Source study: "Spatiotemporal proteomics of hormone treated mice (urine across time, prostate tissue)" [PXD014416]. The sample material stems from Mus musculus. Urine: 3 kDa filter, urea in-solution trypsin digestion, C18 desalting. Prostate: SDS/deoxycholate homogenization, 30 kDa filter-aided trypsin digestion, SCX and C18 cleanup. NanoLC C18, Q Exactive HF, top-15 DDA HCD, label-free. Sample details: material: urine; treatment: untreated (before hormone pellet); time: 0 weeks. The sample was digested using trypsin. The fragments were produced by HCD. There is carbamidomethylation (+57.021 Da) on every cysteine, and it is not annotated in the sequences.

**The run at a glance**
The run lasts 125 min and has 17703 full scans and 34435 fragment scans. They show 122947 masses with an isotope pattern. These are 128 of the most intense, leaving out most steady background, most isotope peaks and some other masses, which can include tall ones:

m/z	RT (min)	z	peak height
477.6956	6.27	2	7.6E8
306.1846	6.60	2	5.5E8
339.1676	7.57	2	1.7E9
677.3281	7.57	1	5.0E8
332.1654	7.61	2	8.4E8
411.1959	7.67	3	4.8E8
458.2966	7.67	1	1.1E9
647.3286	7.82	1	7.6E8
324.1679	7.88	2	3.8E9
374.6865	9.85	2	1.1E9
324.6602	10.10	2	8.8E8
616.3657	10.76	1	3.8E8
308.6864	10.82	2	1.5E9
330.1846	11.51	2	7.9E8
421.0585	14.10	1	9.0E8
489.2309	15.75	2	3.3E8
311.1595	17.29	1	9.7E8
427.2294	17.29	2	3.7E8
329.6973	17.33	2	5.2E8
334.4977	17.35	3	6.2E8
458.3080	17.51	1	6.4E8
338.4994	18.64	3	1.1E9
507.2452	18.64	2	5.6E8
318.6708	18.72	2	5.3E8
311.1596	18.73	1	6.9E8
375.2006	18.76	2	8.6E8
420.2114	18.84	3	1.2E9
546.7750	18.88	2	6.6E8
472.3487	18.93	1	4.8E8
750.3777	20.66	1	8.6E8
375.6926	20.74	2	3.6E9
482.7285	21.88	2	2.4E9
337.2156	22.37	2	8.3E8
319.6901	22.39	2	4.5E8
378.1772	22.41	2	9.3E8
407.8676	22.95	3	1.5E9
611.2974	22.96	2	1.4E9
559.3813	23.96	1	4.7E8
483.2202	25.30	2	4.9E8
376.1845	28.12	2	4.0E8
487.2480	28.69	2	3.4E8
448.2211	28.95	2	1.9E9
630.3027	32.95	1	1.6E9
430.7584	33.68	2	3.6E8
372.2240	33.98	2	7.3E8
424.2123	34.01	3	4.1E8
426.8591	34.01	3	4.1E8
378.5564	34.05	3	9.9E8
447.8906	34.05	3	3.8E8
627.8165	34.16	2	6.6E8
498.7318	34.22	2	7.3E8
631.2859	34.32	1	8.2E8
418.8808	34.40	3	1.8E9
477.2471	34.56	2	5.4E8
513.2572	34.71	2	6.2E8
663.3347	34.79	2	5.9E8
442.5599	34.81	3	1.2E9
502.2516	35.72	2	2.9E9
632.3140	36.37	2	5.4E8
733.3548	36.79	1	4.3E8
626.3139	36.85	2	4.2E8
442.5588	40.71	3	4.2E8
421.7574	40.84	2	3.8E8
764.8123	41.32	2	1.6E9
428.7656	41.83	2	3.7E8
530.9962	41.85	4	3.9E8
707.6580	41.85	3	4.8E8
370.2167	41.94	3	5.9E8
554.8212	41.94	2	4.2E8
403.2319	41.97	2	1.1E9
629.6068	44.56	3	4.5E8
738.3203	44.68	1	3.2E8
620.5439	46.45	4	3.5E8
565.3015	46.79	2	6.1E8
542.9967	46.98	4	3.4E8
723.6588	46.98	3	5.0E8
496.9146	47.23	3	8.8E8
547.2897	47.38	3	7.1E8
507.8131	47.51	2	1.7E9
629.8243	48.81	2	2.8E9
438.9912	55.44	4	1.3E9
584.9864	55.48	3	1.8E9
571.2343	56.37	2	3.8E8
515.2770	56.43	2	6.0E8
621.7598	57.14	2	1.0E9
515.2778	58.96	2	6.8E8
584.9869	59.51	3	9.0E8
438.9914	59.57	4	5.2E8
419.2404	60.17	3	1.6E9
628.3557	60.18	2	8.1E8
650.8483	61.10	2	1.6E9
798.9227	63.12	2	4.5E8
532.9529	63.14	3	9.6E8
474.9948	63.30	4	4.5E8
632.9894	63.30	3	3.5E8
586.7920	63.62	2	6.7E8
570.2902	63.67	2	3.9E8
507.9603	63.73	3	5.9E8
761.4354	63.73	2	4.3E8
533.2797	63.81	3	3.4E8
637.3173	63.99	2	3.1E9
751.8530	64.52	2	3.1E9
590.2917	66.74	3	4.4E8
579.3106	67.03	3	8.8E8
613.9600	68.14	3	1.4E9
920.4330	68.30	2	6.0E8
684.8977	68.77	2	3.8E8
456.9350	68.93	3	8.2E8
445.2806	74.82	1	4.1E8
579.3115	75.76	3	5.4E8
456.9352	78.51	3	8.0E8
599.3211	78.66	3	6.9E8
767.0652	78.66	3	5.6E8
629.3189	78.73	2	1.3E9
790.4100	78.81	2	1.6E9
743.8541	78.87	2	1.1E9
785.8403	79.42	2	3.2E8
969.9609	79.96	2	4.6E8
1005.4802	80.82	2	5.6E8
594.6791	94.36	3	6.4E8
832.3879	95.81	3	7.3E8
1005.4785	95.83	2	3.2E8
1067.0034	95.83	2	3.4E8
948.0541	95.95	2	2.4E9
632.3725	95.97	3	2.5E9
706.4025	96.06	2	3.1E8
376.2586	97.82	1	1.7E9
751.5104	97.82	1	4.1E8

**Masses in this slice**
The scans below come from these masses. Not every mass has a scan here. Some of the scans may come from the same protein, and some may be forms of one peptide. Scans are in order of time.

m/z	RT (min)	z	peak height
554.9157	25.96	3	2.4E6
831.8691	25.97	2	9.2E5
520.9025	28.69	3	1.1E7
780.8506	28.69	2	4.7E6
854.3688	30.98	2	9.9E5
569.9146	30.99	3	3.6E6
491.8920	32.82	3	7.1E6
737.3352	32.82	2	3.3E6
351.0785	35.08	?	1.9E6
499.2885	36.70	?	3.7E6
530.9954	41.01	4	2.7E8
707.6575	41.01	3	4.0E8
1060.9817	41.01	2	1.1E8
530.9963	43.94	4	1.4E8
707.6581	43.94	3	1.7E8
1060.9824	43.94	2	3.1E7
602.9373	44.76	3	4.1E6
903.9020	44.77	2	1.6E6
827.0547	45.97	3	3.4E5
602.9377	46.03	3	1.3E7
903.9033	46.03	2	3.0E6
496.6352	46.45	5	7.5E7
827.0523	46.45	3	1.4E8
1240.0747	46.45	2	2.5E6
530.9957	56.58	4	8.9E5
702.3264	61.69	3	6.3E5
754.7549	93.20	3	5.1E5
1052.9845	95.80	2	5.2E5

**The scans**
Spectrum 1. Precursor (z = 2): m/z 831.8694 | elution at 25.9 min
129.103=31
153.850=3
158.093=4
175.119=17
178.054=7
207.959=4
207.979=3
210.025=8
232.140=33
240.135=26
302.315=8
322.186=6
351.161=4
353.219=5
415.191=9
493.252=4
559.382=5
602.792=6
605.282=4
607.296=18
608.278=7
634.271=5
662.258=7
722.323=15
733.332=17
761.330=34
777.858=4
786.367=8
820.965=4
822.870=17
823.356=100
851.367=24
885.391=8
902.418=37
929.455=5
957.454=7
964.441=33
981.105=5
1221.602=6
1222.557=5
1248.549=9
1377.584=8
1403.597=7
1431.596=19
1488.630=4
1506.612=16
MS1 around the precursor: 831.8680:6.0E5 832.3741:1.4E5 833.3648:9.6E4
Fragment assignments: [(823.356, "p-NH3(2+)"), (902.418, "y8"), (761.330, "b6"), (232.140, "y2"), (1431.596, "b12"), (733.332, "a6"), (822.870, "p-H2O(2+)"), (175.119, "y1"), (1506.612, "y13"), (1248.549, "y11"), (415.191, "b3"), (885.391, "y8-NH3"), (1377.584, "y12"), (957.454, "b8"), (662.258, "b5"), (1403.597, "a12"), (929.455, "a8"), (1488.630, "b13"), (158.093, "y1-NH3")]
Possible identities:
1) REECSVPVCGQEGR [0.99]
Source protein: Prothrombin (F2, P19221)

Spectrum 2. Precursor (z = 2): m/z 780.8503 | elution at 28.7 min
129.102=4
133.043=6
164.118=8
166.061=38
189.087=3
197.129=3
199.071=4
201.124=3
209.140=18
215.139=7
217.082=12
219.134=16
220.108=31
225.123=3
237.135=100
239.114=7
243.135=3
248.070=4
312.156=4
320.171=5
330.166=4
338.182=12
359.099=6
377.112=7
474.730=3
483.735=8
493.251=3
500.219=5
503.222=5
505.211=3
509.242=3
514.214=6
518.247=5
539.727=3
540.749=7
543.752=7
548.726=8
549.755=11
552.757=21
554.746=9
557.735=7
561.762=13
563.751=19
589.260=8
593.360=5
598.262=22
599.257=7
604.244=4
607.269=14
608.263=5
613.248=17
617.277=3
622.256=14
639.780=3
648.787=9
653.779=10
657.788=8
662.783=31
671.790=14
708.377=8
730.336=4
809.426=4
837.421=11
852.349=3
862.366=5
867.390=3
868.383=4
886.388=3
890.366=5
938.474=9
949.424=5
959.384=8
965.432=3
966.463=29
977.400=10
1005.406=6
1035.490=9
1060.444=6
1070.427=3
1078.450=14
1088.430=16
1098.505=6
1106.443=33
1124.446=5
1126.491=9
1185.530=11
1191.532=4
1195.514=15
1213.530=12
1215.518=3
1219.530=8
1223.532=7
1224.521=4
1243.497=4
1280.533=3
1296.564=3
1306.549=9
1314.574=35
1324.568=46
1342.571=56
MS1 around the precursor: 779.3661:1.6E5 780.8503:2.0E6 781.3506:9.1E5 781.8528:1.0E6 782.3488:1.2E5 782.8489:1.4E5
Fragment assignments: [(237.135, "b2"), (1342.571, "b11"), (1324.568, "y11"), (1314.574, "a11"), (1106.443, "y9-H2O"), (662.783, "y11(2+)"), (966.463, "b8"), (598.262, "b10-H2O(2+)"), (563.751, "b9(2+)"), (209.140, "a2"), (219.134, "y2"), (1195.514, "b10-H2O"), (607.269, "b10(2+)"), (671.790, "b11(2+)"), (338.182, "b3"), (1213.530, "b10"), (217.082, "internal SE"), (837.421, "b7"), (1185.530, "a10"), (653.779, "y11-H2O(2+)"), (938.474, "a8"), (554.746, "b9-H2O(2+)"), (1126.491, "b9"), (1306.549, "y11-H2O"), (708.377, "b6"), (483.735, "b8(2+)"), (377.112, "internal ECS"), (1223.532, "y10"), (215.139, "internal EL-CO"), (239.114, "internal HT"), (359.099, "internal ECS-H2O"), (133.043, "imm C(cam)"), (1098.505, "a9"), (320.171, "b3-H2O"), (1124.446, "y9"), (199.071, "internal SE-H2O"), (330.166, "y3-H2O"), (809.426, "a7"), (248.070, "internal CS"), (243.135, "internal EL"), (474.730, "b8-H2O(2+)"), (225.123, "internal EL-H2O"), (189.087, "internal SE-CO"), (201.124, "y2-H2O")]
Possible identities:
1) VHTVRDEECSELS [0.99]
Source protein: Major urinary protein 17 (Mup17, B5X0G2)

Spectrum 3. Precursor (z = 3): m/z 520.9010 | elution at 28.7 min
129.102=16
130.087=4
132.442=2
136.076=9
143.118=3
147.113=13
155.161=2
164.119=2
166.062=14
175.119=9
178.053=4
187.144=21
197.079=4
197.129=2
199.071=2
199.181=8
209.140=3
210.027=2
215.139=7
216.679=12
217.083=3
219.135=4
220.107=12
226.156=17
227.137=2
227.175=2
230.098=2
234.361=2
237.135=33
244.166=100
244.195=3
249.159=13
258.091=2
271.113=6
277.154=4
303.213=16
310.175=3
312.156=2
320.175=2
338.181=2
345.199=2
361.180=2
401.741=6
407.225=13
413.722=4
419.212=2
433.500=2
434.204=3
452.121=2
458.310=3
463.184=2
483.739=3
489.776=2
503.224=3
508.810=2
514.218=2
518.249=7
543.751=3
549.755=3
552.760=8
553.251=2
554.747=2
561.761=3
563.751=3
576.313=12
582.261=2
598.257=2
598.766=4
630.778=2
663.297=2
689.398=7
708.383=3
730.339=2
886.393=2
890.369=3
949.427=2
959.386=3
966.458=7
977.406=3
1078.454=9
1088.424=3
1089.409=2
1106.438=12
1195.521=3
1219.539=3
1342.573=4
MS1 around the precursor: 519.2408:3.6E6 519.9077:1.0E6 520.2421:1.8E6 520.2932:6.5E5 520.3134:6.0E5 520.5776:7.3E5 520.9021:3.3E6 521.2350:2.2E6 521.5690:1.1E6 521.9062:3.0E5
The same neutral mass as scan 2, at another charge and at about the same time. The peaks in common include scan 2's b2, b3, b6, b8, b8(2+), b9(2+), b11 and y2.
Fragment assignments: [(237.135, "b2"), (1106.438, "y9-H2O"), (966.458, "b8"), (219.135, "y2"), (1342.573, "b11"), (598.766, "b10-NH3(2+)"), (483.739, "b8(2+)"), (209.140, "a2"), (563.751, "b9(2+)"), (1195.521, "b10-H2O"), (708.383, "b6"), (338.181, "b3"), (554.747, "b9-H2O(2+)"), (598.257, "b10-H2O(2+)"), (949.427, "b8-NH3"), (419.212, "b7(2+)"), (320.175, "b3-H2O")]
Possible identities:
1) VHTVRDEECSELS [0.99]
Source protein: Major urinary protein 17 (Mup17, B5X0G2)

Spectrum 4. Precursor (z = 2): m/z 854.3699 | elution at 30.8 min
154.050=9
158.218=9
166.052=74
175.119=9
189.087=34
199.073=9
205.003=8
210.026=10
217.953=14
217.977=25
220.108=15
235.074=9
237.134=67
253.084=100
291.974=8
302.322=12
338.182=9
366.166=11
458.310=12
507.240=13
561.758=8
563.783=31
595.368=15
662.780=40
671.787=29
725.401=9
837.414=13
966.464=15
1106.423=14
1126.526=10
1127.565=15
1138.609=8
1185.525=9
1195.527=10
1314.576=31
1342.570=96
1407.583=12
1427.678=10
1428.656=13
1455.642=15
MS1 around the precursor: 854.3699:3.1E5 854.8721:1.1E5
Relative to scan 2, the neutral mass is about 147.04 Da heavier. Recurring here: scan 2's b2, b3, b7, b8, b11 and b11(2+). Moved by the same mass: scan 2's y2 to 366.166 (y3 here).
Fragment assignments: [(253.084, "y2"), (1342.570, "b11"), (166.052, "y1"), (237.134, "b2"), (662.780, "b11-H2O(2+)"), (189.087, "y2-CH4SO"), (1314.576, "a11"), (671.787, "b11(2+)"), (1455.642, "b12"), (966.464, "b8"), (837.414, "b7"), (366.166, "y3"), (1195.527, "b10-H2O"), (235.074, "y2-H2O"), (338.182, "b3")]
Possible identities:
1) VHTVRDEECSELSM[Oxidation] [0.99]
Source protein: Major urinary protein 17 (Mup17, B5X0G2)

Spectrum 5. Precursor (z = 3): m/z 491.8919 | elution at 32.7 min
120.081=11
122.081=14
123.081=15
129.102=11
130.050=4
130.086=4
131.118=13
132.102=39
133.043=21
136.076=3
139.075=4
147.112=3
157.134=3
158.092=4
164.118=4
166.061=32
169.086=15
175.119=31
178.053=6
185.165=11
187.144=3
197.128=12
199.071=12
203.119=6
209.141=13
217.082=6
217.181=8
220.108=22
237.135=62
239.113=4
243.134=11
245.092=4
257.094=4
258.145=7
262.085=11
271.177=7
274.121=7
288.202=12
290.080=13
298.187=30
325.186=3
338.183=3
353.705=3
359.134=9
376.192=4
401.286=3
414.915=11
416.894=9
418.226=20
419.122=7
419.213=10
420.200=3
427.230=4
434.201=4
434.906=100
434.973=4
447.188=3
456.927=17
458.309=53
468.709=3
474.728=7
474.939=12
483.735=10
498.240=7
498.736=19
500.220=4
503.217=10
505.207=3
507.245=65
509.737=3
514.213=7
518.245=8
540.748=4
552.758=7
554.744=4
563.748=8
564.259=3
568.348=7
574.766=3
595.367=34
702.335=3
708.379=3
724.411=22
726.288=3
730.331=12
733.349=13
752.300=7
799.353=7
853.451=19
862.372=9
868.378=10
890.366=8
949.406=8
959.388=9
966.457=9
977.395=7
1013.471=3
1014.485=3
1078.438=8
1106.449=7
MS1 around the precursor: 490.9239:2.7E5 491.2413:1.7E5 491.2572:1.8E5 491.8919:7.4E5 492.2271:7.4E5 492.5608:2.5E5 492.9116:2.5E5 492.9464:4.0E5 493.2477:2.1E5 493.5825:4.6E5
Compared with scan 3, this peptide measures about 87.03 Da lighter. Shared peaks include scan 3's b2, b3, b6, b7(2+), b8, b8(2+) and b9(2+). Shifted by that mass: scan 3's y2 to 132.102 (y1 here).
Fragment assignments: [(237.135, "b2"), (132.102, "y1"), (133.043, "imm C(cam)"), (209.141, "a2"), (243.134, "y2-H2O"), (419.213, "b7(2+)"), (483.735, "b8(2+)"), (966.457, "b8"), (563.748, "b9(2+)"), (474.728, "b8-H2O(2+)"), (554.744, "b9-H2O(2+)"), (708.379, "b6"), (338.183, "b3")]
Possible identities:
1) VHTVRDEECSEL [0.99]
Source protein: Major urinary protein 17 (Mup17, B5X0G2)

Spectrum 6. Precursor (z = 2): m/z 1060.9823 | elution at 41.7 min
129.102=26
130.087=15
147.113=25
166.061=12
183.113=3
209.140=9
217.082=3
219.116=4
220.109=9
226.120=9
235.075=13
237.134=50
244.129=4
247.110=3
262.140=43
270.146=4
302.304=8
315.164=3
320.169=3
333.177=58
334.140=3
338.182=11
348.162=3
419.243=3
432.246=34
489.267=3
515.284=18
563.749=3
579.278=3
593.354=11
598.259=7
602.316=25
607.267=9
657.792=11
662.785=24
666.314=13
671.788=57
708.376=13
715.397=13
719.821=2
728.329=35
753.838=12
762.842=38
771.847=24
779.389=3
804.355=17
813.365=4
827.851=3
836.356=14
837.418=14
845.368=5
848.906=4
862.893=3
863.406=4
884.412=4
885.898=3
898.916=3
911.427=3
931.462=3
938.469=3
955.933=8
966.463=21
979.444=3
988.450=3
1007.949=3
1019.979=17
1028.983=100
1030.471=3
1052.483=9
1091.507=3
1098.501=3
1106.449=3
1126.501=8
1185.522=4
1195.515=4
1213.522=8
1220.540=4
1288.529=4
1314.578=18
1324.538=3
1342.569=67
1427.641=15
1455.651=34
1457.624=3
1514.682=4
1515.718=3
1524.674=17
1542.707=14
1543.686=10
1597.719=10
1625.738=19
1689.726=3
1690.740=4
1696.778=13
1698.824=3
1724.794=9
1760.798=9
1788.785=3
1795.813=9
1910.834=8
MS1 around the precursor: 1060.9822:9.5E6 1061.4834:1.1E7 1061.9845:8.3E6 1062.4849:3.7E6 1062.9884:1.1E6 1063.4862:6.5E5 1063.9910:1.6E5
Against scan 4, the neutral mass is about 413.22 Da heavier. Recurring here: that scan's b2, b3, b7, b8, b11, b11(2+) and b12. Shifted by that mass: scan 4's y1 to 579.278 (y5 here), y2 to 666.314 (y6 here), y3 to 779.389 (y7 here).
Fragment assignments: [(1028.983, "p-CH4SO(2+)"), (1342.569, "b11"), (333.177, "y3"), (671.788, "b11(2+)"), (237.134, "b2"), (262.140, "y2"), (762.842, "b13-H2O(2+)"), (728.329, "b12(2+)"), (432.246, "y4"), (1455.651, "b12"), (129.102, "y1-H2O"), (147.113, "y1"), (602.316, "y6-CH4SO"), (662.785, "b11-H2O(2+)"), (771.847, "b13(2+)"), (966.463, "b8"), (515.284, "y5-CH4SO"), (1314.578, "a11"), (1524.674, "b13-H2O"), (130.087, "y1-NH3"), (837.418, "b7"), (836.356, "b14-H2O(2+)"), (708.376, "b6"), (666.314, "y6"), (235.075, "internal SM[Oxidation]"), (715.397, "y7-CH4SO"), (338.182, "b3"), (593.354, "b5"), (209.140, "a2"), (607.267, "b10(2+)"), (1724.794, "b15-CH4SO"), (1760.798, "a15"), (1213.522, "b10"), (1126.501, "b9"), (598.259, "b10-H2O(2+)"), (845.368, "b14(2+)"), (244.129, "y2-H2O"), (219.116, "internal M[Oxidation]V-CO"), (1690.740, "b14 13C"), (1220.540, "y11-CH4SO"), (1195.515, "b10-H2O"), (320.169, "b3-H2O"), (1091.507, "y10-CH4SO"), (247.110, "internal M[Oxidation]V"), (1788.785, "b15"), (563.749, "b9(2+)"), (1098.501, "a9"), (579.278, "y5"), (419.243, "b4-H2O"), (779.389, "y7"), (1689.726, "b14"), (315.164, "y3-H2O"), (217.082, "internal SE"), (938.469, "a8"), (885.898, "b15-H2O(2+)"), (719.821, "b12-NH3(2+)")]
Possible identities:
1) VHTVRDEECSELSM[Oxidation]VADK [0.99]
Source protein: Major urinary protein 17 (Mup17, B5X0G2)

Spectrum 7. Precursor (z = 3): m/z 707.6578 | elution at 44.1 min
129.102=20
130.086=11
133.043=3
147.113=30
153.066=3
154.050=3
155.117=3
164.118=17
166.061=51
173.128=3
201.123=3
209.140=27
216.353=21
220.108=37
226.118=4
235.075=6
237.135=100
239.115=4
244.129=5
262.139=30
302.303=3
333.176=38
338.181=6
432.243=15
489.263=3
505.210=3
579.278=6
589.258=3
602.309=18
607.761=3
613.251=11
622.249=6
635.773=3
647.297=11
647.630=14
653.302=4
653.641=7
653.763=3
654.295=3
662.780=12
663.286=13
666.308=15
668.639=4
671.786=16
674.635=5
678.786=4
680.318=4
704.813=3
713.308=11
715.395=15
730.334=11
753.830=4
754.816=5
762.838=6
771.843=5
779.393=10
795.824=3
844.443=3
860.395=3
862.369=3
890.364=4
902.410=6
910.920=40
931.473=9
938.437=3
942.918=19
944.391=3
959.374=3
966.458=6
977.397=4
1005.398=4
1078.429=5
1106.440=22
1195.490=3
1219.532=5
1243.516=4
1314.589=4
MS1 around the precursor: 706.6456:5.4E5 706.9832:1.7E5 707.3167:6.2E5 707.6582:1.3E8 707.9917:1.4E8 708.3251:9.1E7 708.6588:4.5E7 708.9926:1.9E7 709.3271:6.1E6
Same neutral mass as scan 6, at another charge, but 2 min later. The peaks in common include scan 6's b13(2+), y1, y2, y3, y4, y5, y6 and y7.
Fragment assignments: [(237.135, "b2"), (910.920, "y16-CH4SO(2+)"), (333.176, "y3"), (147.113, "y1"), (262.139, "y2"), (209.140, "a2"), (129.102, "y1-H2O"), (942.918, "y16(2+)"), (602.309, "y6-CH4SO"), (671.786, "b11(2+)"), (666.308, "y6"), (432.243, "y4"), (715.395, "y7-CH4SO"), (663.286, "b11-H2O(2+) 13C"), (662.780, "b11-H2O(2+)"), (130.086, "y1-NH3"), (779.393, "y7"), (931.473, "y9-CH4SO"), (762.838, "b13-H2O(2+)"), (235.075, "internal SM[Oxidation]"), (966.458, "b8"), (338.181, "b3"), (579.278, "y5"), (244.129, "y2-H2O"), (674.635, "y17(3+)"), (771.843, "b13(2+)"), (239.115, "internal HT"), (844.443, "y8-CH4SO"), (133.043, "imm C(cam)"), (173.128, "internal TV-CO"), (201.123, "internal TV")]
Possible identities:
1) VHTVRDEECSELSM[Oxidation]VADK [0.99]
Source protein: Major urinary protein 17 (Mup17, B5X0G2)

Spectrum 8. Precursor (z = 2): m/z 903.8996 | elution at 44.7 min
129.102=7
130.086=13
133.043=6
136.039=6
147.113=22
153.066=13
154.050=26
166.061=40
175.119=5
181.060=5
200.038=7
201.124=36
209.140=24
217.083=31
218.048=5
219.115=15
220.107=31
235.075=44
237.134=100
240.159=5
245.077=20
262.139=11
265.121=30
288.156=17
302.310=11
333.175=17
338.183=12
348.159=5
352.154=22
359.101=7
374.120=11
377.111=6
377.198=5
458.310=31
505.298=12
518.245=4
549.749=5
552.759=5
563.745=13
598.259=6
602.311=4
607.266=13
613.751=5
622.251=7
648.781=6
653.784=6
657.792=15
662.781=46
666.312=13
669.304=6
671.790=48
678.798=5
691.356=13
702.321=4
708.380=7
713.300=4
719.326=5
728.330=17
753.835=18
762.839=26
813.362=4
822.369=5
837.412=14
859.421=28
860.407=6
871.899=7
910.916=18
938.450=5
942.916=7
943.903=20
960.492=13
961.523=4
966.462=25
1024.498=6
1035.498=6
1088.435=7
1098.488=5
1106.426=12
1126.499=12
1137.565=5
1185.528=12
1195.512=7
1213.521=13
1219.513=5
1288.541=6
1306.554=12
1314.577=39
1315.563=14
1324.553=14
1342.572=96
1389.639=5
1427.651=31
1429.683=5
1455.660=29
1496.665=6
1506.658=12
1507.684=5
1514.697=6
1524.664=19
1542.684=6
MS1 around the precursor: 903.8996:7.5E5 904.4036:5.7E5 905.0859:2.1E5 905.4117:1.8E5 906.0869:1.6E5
Relative to scan 4, this peptide measures about 99.06 Da heavier. Recurring here: scan 4's b2, b3, b7, b8, b11, b11(2+) and b12.
Fragment assignments: [(237.134, "b2"), (1342.572, "b11"), (671.790, "b11(2+)"), (662.781, "b11-H2O(2+)"), (235.075, "internal SM[Oxidation]"), (1314.577, "a11"), (201.124, "y2-CH4SO"), (217.083, "internal SE"), (1427.651, "a12"), (265.121, "y2"), (1455.660, "b12"), (762.839, "b13-H2O(2+)"), (966.462, "b8"), (209.140, "a2"), (352.154, "y3"), (245.077, "internal DE"), (1524.664, "b13-H2O"), (288.156, "y3-CH4SO"), (728.330, "b12(2+)"), (1324.553, "b11-H2O"), (837.412, "b7"), (607.266, "b10(2+)"), (1213.521, "b10"), (563.745, "b9(2+)"), (691.356, "b6-NH3"), (1306.554, "y11-CH4SO"), (1126.499, "b9"), (338.183, "b3"), (1185.528, "a10"), (374.120, "internal DEE"), (708.380, "b6"), (1195.512, "b10-H2O"), (359.101, "internal ECS-H2O"), (871.899, "p-CH4SO(2+)"), (1514.697, "a13"), (598.259, "b10-H2O(2+)"), (133.043, "imm C(cam)"), (377.111, "internal ECS"), (1542.684, "b13"), (719.326, "b12-H2O(2+)"), (348.159, "internal LSM[Oxidation]")]
Possible identities:
1) VHTVRDEECSELSM[Oxidation]V [0.99]
Source protein: Major urinary protein 17 (Mup17, B5X0G2)

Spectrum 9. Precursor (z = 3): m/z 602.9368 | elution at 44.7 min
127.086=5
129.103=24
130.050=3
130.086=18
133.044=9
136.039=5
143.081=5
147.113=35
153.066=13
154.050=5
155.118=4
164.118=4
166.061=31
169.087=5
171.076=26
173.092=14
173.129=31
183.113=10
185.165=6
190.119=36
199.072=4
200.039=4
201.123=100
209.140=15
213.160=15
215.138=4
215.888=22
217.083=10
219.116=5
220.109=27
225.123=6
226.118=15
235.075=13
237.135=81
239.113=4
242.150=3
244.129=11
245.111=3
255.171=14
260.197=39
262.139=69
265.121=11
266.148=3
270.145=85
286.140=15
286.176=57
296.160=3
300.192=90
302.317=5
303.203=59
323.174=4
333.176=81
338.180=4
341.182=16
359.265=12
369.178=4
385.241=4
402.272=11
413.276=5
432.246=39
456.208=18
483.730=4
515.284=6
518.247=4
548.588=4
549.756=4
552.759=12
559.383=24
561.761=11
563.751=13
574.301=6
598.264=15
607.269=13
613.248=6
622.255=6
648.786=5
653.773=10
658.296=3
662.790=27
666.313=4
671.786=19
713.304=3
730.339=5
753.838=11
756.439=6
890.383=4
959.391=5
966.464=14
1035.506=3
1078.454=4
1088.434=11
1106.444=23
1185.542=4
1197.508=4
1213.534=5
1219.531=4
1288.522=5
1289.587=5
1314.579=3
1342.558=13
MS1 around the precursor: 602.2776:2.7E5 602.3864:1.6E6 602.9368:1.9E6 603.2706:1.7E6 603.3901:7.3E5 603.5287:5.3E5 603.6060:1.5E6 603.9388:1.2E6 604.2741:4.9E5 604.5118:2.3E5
The same neutral mass as scan 8, at another charge and at about the same time. Recurring here: that scan's b3, b8, b9(2+), b10, b10(2+), b11, b11(2+) and y2.
Fragment assignments: [(201.123, "y2-CH4SO"), (237.135, "b2"), (662.790, "b11-H2O(2+)"), (671.786, "b11(2+)"), (598.264, "b10-H2O(2+)"), (209.140, "a2"), (966.464, "b8"), (563.751, "b9(2+)"), (1342.558, "b11"), (607.269, "b10(2+)"), (265.121, "y2"), (133.044, "imm C(cam)"), (1213.534, "b10"), (483.730, "b8(2+)"), (338.180, "b3"), (1314.579, "a11")]
Possible identities:
1) VHTVRDEECSELSM[Oxidation]V [0.70]
Source protein: Major urinary protein 17 (Mup17, B5X0G2), if the peptide is right

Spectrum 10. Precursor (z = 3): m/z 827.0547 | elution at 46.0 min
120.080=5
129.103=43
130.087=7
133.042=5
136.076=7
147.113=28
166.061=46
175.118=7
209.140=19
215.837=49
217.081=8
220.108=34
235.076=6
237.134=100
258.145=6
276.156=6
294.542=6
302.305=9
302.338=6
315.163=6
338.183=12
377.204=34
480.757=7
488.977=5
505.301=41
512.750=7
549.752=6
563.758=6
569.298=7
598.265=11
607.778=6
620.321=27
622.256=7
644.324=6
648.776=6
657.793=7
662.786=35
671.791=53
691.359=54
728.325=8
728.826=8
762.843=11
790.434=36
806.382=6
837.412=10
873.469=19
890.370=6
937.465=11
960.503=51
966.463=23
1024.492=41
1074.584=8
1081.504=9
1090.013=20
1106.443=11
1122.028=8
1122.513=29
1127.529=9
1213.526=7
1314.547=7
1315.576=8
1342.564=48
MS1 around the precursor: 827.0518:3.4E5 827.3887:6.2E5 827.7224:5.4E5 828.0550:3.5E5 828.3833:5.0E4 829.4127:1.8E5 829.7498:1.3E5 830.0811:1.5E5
Relative to scan 7, this peptide measures about 358.19 Da heavier. Recurring here: scan 7's b2, b3, b8, b11(2+) and y1. Shifted by that mass: scan 7's y2 to 620.321 (y5 here), y3 to 691.359 (y6 here), y4 to 790.434 (y7 here), y5 to 937.465 (y8 here), y6 to 1024.492 (y9 here).
Fragment assignments: [(237.134, "b2"), (691.359, "y6"), (671.791, "b11(2+)"), (960.503, "y9-CH4SO"), (1342.564, "b11"), (129.103, "y1-H2O"), (505.301, "y4"), (1024.492, "y9"), (790.434, "y7"), (662.786, "b11-H2O(2+)"), (377.204, "y3"), (147.113, "y1"), (620.321, "y5"), (966.463, "b8"), (1090.013, "y19-CH4SO(2+)"), (209.140, "a2"), (873.469, "y8-CH4SO"), (338.183, "b3"), (762.843, "b13-H2O(2+)"), (937.465, "y8"), (598.265, "b10-H2O(2+)"), (837.412, "b7"), (217.081, "internal SE"), (728.826, "b12(2+) 13C"), (1122.028, "y19(2+)"), (728.325, "b12(2+)"), (569.298, "y10(2+)"), (130.087, "y1-NH3"), (1213.526, "b10"), (512.750, "y9(2+)"), (276.156, "y2"), (563.758, "b9(2+)"), (235.076, "internal SM[Oxidation]"), (258.145, "y2-H2O"), (315.163, "internal ADK"), (133.042, "imm C(cam)")]
Possible identities:
1) VHTVRDEECSELSM[Oxidation]VADKTEK [0.99]
Source protein: Major urinary protein 17 (Mup17, B5X0G2)

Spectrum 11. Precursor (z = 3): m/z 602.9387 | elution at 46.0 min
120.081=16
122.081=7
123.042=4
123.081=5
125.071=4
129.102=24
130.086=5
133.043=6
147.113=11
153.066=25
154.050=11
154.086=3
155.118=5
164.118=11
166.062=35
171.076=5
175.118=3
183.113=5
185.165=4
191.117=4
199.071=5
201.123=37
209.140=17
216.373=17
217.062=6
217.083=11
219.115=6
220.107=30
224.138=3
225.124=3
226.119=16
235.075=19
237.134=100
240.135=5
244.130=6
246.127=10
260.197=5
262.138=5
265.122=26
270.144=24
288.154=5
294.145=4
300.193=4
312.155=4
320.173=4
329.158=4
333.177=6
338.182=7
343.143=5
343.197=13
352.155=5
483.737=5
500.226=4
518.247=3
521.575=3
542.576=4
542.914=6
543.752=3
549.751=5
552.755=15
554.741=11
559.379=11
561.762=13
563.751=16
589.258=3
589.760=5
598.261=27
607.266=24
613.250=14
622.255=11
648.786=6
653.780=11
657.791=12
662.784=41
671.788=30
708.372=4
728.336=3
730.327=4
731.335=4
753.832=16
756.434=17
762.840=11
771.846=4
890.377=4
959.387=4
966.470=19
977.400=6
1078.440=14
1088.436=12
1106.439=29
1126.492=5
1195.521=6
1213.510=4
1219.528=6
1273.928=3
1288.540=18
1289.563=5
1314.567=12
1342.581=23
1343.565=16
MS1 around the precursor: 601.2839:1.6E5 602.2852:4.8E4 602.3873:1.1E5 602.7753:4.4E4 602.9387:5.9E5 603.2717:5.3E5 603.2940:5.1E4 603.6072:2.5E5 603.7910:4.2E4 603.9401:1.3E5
The same neutral mass as scan 8, at another charge. Shared peaks include scan 8's b9(2+), b10, b10(2+), b11, b11(2+), b12(2+), y2 and y3.
Fragment assignments: [(237.134, "b2"), (662.784, "b11-H2O(2+)"), (201.123, "y2-CH4SO"), (671.788, "b11(2+)"), (598.261, "b10-H2O(2+)"), (265.122, "y2"), (607.266, "b10(2+)"), (1342.581, "b11"), (966.470, "b8"), (209.140, "a2"), (563.751, "b9(2+)"), (1314.567, "a11"), (762.840, "b13-H2O(2+)"), (554.741, "b9-H2O(2+)"), (338.182, "b3"), (133.043, "imm C(cam)"), (1195.521, "b10-H2O"), (483.737, "b8(2+)"), (352.155, "y3"), (288.154, "y3-CH4SO"), (1126.492, "b9"), (708.372, "b6"), (1213.510, "b10"), (771.846, "b13(2+)"), (320.173, "b3-H2O"), (728.336, "b12(2+)")]
Possible identities:
1) VHTVRDEECSELSM[Oxidation]V [0.99]
Source protein: Major urinary protein 17 (Mup17, B5X0G2)

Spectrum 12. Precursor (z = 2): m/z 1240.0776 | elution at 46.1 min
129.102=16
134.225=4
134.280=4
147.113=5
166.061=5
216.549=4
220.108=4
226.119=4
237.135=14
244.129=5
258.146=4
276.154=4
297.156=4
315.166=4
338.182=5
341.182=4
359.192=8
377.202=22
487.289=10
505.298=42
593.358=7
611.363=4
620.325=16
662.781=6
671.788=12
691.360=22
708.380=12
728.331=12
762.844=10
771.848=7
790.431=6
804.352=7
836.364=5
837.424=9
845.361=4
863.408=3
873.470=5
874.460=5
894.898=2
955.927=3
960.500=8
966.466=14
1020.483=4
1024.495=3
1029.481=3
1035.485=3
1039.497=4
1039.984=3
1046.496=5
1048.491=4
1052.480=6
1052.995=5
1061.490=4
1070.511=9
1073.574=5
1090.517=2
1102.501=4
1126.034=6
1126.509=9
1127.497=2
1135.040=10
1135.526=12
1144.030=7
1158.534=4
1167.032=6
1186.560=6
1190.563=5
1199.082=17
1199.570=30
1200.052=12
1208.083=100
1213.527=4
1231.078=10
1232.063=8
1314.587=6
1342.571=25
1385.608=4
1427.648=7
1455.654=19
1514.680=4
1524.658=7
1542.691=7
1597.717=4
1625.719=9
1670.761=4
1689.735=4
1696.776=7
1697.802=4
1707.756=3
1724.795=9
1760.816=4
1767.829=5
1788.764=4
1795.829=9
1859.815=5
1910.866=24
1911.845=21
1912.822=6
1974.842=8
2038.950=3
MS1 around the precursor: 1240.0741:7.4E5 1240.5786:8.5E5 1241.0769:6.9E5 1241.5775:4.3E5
The same neutral mass as scan 10, at another charge and at about the same time. Recurring here: scan 10's y1, y2, y3, y4, y5, y6, y7 and y9.
Fragment assignments: [(1208.083, "p-CH4SO(2+)"), (505.298, "y4"), (1342.571, "b11"), (1910.866, "b17-CH4SO"), (377.202, "y3"), (691.360, "y6"), (1455.654, "b12"), (620.325, "y5"), (129.102, "y1-H2O"), (237.135, "b2"), (966.466, "b8"), (708.380, "b6"), (728.331, "b12(2+)"), (671.788, "b11(2+)"), (762.844, "b13-H2O(2+)"), (1231.078, "p-H2O(2+)"), (487.289, "y4-H2O"), (1795.829, "b16-CH4SO"), (1625.719, "y14-NH3"), (837.424, "b7"), (1724.795, "b15-CH4SO"), (1974.842, "b17"), (960.500, "y9-CH4SO"), (359.192, "y3-H2O"), (1542.691, "b13"), (771.848, "b13(2+)"), (593.358, "b5"), (790.431, "y7"), (1167.032, "b20(2+)"), (662.781, "b11-H2O(2+)"), (873.470, "y8-CH4SO"), (244.129, "internal DK"), (338.182, "b3"), (836.364, "b14-H2O(2+)"), (147.113, "y1"), (1859.815, "b16"), (845.361, "b14(2+)"), (315.166, "internal ADK"), (258.146, "y2-H2O"), (1102.501, "b19(2+)"), (1213.527, "b10"), (276.154, "y2"), (1689.735, "b14"), (1024.495, "y9"), (2038.950, "b18-CH4SO"), (894.898, "b15(2+)")]
Possible identities:
1) VHTVRDEECSELSM[Oxidation]VADKTEK [0.99]
Source protein: Major urinary protein 17 (Mup17, B5X0G2)

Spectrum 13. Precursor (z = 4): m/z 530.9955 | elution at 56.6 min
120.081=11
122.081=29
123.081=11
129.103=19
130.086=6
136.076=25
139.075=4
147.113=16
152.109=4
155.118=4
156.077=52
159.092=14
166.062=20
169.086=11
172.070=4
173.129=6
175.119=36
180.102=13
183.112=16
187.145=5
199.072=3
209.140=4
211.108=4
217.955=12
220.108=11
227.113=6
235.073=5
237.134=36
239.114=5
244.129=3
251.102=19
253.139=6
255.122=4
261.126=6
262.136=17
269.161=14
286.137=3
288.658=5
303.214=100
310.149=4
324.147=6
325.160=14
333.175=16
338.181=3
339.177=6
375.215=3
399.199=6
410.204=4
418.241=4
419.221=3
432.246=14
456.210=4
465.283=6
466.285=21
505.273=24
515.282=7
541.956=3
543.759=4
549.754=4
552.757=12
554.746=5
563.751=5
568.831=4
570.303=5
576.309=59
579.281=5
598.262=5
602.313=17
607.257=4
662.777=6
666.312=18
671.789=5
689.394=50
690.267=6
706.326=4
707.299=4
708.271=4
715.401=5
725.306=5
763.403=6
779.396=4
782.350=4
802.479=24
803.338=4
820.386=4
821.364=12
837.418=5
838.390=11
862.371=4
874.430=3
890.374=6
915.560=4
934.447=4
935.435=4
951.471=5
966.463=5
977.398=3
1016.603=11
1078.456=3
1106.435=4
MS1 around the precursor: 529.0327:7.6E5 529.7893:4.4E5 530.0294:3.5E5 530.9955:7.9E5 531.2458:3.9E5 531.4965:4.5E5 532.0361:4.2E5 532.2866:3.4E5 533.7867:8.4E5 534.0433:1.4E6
Same neutral mass as scan 7, at another charge, but 12 min later. Shared peaks include that scan's b11(2+), y1, y2, y3, y4, y5, y6 and y7.
Fragment assignments: [(237.134, "b2"), (129.103, "y1-H2O"), (666.312, "y6"), (602.313, "y6-CH4SO"), (262.136, "y2"), (333.175, "y3"), (147.113, "y1"), (432.246, "y4"), (515.282, "y5-CH4SO"), (130.086, "y1-NH3"), (662.777, "b11-H2O(2+)"), (966.463, "b8"), (579.281, "y5"), (715.401, "y7-CH4SO"), (837.418, "b7"), (598.262, "b10-H2O(2+)"), (563.751, "b9(2+)"), (554.746, "b9-H2O(2+)"), (671.789, "b11(2+)"), (779.396, "y7"), (820.386, "b7-NH3"), (707.299, "y12(2+)"), (209.140, "a2"), (607.257, "b10(2+)"), (410.204, "b7-H2O(2+)"), (338.181, "b3"), (419.221, "b7(2+)"), (244.129, "y2-H2O")]
Possible identities:
1) VHTVRDEECSELSM[Oxidation]VADK [0.99]
Source protein: Major urinary protein 17 (Mup17, B5X0G2)

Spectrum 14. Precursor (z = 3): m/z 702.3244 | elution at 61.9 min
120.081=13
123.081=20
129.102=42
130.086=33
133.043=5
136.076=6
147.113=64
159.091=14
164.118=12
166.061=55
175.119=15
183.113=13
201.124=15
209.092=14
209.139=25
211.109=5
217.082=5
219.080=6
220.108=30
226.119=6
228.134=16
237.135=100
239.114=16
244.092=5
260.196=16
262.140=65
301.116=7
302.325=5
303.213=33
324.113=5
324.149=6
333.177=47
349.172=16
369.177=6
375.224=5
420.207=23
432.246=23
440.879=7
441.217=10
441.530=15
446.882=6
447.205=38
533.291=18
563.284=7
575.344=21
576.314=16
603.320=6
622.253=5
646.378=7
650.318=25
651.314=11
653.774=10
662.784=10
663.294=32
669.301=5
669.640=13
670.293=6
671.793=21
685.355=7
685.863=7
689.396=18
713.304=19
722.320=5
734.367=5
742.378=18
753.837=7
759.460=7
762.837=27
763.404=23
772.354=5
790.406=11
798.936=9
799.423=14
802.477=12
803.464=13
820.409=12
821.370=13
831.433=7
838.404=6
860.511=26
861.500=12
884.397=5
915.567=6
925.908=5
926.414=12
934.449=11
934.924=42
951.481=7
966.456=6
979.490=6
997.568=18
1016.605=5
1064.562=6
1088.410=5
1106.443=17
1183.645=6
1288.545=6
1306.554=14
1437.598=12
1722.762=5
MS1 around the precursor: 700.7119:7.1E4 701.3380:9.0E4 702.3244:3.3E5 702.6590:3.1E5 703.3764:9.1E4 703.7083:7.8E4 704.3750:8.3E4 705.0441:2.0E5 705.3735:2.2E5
Compared with scan 6, the neutral mass is about 16.00 Da lighter. The peaks in common include that scan's b2, b8, b11(2+), y1, y2, y3 and y4. Shifted by that mass: that scan's y5 to 563.284, y6 to 650.318, y7 to 763.404.
Fragment assignments: [(237.135, "b2"), (262.140, "y2"), (147.113, "y1"), (333.177, "y3"), (934.924, "y16(2+)"), (129.102, "y1-H2O"), (130.086, "y1-NH3"), (762.837, "b13-H2O(2+)"), (650.318, "y6"), (209.139, "a2"), (432.246, "y4"), (763.404, "y7"), (575.344, "b5-H2O"), (671.793, "b11(2+)"), (926.414, "y16-NH3(2+)"), (662.784, "b11-H2O(2+)"), (563.284, "y5"), (966.456, "b8"), (133.043, "imm C(cam)"), (925.908, "y16-H2O(2+)"), (884.397, "y15(2+)"), (669.301, "y17(3+)")]
Possible identities:
1) VHTVRDEECSELSMVADK [0.99]
Source protein: Major urinary protein 17 (Mup17, B5X0G2)

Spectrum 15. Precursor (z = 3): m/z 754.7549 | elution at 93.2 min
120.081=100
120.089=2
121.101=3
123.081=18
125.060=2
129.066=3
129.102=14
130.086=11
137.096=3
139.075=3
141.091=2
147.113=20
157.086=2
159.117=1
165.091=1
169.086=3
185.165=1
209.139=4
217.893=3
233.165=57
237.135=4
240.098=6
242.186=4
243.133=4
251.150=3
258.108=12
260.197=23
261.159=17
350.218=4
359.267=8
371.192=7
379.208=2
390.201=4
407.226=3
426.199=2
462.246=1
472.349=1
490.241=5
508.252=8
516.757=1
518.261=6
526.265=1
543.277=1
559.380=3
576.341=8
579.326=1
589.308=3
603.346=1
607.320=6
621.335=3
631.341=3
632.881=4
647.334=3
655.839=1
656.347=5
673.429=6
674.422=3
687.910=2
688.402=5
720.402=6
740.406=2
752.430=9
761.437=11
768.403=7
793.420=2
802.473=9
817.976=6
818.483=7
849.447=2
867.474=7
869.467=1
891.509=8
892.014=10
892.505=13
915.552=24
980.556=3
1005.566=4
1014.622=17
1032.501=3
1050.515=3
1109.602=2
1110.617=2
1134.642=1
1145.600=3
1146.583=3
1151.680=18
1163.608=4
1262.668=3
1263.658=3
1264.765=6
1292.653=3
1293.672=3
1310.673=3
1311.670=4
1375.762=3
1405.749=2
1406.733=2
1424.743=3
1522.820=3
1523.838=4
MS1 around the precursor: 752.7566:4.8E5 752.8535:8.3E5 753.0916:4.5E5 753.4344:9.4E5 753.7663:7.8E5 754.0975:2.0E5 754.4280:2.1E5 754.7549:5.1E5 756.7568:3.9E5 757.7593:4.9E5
Fragment assignments: [(147.113, "y1"), (1151.680, "y11"), (1014.622, "y10"), (129.102, "y1-H2O"), (130.086, "y1-NH3"), (359.267, "y3"), (576.341, "y11(2+)"), (818.483, "y15(2+)"), (1264.765, "y12"), (688.402, "y13-H2O(2+)"), (632.881, "y12(2+)"), (1522.820, "y14"), (559.380, "y5"), (740.406, "b6"), (869.467, "b7"), (1134.642, "y11-NH3"), (472.349, "y4")]
Possible identities:
1) AWLQQIEEIHAGLE[Methyl]ASLLVK [0.80]
Source protein: Dynein axonemal heavy chain 5 (Dnah5, Q8VHE6), if the peptide is right

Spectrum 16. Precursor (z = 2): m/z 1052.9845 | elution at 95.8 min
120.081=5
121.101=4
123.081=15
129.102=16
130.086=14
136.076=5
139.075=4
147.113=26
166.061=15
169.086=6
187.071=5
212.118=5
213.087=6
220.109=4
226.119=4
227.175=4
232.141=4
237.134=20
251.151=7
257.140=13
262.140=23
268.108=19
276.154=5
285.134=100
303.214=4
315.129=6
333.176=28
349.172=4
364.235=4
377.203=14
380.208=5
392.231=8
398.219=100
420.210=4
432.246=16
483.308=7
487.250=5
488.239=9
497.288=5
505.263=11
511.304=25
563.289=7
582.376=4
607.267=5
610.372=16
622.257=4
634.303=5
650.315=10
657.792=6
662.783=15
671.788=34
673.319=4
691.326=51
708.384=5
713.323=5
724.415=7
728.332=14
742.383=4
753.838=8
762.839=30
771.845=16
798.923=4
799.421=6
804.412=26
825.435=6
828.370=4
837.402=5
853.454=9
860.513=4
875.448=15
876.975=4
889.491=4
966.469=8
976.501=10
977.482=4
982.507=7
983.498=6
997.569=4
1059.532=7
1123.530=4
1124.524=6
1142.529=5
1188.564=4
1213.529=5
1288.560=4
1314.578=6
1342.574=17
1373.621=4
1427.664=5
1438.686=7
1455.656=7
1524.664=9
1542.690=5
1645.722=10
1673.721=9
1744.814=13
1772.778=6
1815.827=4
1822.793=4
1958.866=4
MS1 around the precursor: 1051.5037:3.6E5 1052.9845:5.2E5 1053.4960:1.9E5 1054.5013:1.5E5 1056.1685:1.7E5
Same neutral mass as scan 14, in a different charge state, but 34 min later. The peaks in common include that scan's b8, b11(2+), y1, y2, y3, y4, y5 and y6.
Fragment assignments: [(671.788, "b11(2+)"), (762.839, "b13-H2O(2+)"), (333.176, "y3"), (147.113, "y1"), (262.140, "y2"), (237.134, "b2"), (1342.574, "b11"), (129.102, "y1-H2O"), (771.845, "b13(2+)"), (432.246, "y4"), (662.783, "b11-H2O(2+)"), (130.086, "y1-NH3"), (728.332, "b12(2+)"), (1645.722, "a14"), (650.315, "y6"), (1524.664, "b13-H2O"), (1673.721, "b14"), (966.469, "b8"), (563.289, "y5"), (1455.656, "b12"), (1772.778, "b15"), (1314.578, "a11"), (1427.664, "a12"), (1542.690, "b13"), (1213.529, "b10"), (708.384, "b6"), (607.267, "b10(2+)"), (1958.866, "b17"), (828.370, "b14-H2O(2+)")]
Possible identities:
1) VHTVRDEECSELSMVADK [0.99]
Source protein: Major urinary protein 17 (Mup17, B5X0G2)

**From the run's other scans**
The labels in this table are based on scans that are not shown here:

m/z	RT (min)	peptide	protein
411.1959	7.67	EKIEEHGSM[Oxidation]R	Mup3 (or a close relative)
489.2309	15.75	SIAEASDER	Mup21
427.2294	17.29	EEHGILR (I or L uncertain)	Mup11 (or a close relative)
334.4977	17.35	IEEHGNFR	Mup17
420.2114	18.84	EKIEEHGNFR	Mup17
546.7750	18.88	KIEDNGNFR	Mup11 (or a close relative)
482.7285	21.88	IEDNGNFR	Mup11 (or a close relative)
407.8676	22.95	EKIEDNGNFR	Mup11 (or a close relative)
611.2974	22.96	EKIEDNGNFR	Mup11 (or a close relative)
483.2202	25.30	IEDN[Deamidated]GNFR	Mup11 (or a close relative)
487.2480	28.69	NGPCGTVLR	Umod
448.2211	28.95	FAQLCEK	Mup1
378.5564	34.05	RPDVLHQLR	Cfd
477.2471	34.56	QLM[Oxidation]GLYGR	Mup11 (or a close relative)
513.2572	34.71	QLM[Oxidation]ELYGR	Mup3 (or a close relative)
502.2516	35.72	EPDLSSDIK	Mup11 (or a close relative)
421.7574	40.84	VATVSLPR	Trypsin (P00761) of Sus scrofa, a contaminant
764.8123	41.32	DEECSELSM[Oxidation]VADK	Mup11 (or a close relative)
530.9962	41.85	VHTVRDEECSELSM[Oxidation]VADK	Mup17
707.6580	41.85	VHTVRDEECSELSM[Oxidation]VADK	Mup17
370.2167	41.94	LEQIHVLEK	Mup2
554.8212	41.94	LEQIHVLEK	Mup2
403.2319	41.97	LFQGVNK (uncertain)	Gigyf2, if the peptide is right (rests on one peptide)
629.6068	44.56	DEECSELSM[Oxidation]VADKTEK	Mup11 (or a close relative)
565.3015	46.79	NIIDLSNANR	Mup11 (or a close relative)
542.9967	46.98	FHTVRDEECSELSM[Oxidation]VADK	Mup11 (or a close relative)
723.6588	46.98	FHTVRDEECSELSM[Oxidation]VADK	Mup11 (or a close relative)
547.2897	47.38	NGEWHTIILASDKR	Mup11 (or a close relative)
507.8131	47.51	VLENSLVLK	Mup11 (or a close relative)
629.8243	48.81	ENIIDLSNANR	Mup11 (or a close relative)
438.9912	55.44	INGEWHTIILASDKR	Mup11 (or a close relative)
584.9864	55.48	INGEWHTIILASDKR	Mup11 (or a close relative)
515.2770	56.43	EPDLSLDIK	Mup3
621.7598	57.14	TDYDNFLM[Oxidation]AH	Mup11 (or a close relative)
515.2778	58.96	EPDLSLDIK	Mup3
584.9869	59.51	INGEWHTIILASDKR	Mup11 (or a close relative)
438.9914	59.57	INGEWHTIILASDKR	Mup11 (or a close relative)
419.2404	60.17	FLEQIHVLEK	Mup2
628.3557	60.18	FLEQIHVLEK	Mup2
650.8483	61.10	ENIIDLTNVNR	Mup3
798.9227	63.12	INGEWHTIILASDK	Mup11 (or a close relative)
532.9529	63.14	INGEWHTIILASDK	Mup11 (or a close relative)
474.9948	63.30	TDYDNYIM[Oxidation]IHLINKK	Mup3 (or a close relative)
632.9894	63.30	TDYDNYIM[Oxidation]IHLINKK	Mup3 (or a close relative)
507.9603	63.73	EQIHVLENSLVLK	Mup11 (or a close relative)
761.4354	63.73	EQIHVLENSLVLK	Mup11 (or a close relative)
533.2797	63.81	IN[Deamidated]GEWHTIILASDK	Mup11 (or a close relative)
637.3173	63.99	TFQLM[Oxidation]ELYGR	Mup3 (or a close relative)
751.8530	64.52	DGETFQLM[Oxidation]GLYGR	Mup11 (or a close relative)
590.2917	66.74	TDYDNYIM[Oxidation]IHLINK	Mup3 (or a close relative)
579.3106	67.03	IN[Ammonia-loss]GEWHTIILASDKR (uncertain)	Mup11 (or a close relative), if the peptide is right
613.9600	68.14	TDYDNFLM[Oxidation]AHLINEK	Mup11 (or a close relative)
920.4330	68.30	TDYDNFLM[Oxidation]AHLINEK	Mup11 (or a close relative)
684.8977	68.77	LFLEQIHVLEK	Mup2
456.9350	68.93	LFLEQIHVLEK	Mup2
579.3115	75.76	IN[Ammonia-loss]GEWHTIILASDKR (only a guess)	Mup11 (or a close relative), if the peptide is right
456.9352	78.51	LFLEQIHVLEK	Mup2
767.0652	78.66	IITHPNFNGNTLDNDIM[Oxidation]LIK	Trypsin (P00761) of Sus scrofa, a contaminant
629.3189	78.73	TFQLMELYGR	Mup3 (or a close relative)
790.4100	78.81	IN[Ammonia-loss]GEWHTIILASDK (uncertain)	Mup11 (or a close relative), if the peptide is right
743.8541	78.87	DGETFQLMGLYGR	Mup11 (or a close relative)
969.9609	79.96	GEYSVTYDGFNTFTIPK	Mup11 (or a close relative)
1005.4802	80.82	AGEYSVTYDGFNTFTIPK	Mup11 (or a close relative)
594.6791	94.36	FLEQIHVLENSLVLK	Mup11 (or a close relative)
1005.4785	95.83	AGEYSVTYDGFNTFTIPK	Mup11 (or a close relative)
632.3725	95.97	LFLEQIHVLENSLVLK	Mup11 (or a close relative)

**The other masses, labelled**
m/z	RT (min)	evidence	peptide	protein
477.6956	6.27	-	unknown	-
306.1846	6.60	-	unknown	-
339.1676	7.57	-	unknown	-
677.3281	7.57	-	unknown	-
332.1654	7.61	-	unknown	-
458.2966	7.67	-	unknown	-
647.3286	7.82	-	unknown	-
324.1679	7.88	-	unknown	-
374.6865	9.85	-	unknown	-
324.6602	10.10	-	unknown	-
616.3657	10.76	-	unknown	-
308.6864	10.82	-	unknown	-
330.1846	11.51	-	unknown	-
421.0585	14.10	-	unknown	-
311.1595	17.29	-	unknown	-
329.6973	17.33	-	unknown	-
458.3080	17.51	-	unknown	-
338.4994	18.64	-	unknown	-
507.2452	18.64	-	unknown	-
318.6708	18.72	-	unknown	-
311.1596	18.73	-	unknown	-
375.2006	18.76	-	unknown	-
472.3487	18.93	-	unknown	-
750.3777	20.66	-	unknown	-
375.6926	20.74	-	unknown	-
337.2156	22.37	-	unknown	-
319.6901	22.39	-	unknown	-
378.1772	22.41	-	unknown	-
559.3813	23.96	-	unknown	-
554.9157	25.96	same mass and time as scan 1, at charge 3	REECSVPVCGQEGR	F2
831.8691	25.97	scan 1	REECSVPVCGQEGR	F2
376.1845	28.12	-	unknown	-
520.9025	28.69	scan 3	VHTVRDEECSELS	Mup17
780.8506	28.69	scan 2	VHTVRDEECSELS	Mup17
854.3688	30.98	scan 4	VHTVRDEECSELSM[Oxidation]	Mup17
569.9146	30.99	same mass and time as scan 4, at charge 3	VHTVRDEECSELSM[Oxidation]	Mup17
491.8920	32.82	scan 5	VHTVRDEECSEL	Mup17
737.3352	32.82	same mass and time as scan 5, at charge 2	VHTVRDEECSEL	Mup17
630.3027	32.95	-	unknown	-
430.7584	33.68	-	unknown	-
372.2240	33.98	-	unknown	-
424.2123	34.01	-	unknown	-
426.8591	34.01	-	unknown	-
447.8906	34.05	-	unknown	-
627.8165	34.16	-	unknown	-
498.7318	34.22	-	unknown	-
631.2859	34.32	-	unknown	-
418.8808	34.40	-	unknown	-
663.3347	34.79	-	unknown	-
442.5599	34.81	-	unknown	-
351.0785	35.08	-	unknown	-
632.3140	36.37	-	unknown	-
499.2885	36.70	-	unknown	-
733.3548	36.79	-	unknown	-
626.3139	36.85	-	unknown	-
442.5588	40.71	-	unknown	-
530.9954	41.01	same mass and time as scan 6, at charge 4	VHTVRDEECSELSM[Oxidation]VADK	Mup17
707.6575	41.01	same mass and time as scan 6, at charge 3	VHTVRDEECSELSM[Oxidation]VADK	Mup17
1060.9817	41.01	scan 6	VHTVRDEECSELSM[Oxidation]VADK	Mup17
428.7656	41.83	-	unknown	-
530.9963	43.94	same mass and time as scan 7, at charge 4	VHTVRDEECSELSM[Oxidation]VADK	Mup17
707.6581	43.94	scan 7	VHTVRDEECSELSM[Oxidation]VADK	Mup17
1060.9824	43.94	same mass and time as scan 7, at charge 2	VHTVRDEECSELSM[Oxidation]VADK	Mup17
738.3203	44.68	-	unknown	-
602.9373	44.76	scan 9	VHTVRDEECSELSM[Oxidation]V (uncertain)	Mup17, if the peptide is right
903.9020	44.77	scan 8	VHTVRDEECSELSM[Oxidation]V	Mup17
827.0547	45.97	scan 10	VHTVRDEECSELSM[Oxidation]VADKTEK	Mup17
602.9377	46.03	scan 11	VHTVRDEECSELSM[Oxidation]V	Mup17
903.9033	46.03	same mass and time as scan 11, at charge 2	VHTVRDEECSELSM[Oxidation]V	Mup17
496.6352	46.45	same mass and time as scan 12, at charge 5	VHTVRDEECSELSM[Oxidation]VADKTEK	Mup17
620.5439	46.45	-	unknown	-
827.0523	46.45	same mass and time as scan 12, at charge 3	VHTVRDEECSELSM[Oxidation]VADKTEK	Mup17
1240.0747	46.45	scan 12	VHTVRDEECSELSM[Oxidation]VADKTEK	Mup17
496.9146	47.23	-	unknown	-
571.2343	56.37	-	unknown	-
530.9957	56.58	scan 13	VHTVRDEECSELSM[Oxidation]VADK	Mup17
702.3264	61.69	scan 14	VHTVRDEECSELSMVADK	Mup17
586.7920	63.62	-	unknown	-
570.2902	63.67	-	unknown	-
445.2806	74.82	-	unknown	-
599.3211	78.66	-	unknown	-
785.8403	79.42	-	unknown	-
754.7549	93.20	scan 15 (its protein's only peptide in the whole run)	AWLQQIEEIHAGLE[Methyl]ASLLVK (uncertain)	Dnah5, if the peptide is right (rests on one peptide)
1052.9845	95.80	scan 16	VHTVRDEECSELSMVADK	Mup17
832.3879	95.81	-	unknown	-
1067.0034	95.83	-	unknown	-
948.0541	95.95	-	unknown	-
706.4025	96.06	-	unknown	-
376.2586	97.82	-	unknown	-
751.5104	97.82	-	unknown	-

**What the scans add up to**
- Scans 2, 3, 4, 5, 6, 7, 8, 10, 11, 12, 13, 14 and 16: 6 peptides of Major urinary protein 17 (Mup17, B5X0G2). These scans cover residues 74-94 of its 180 residues. Scan 9 may belong here too.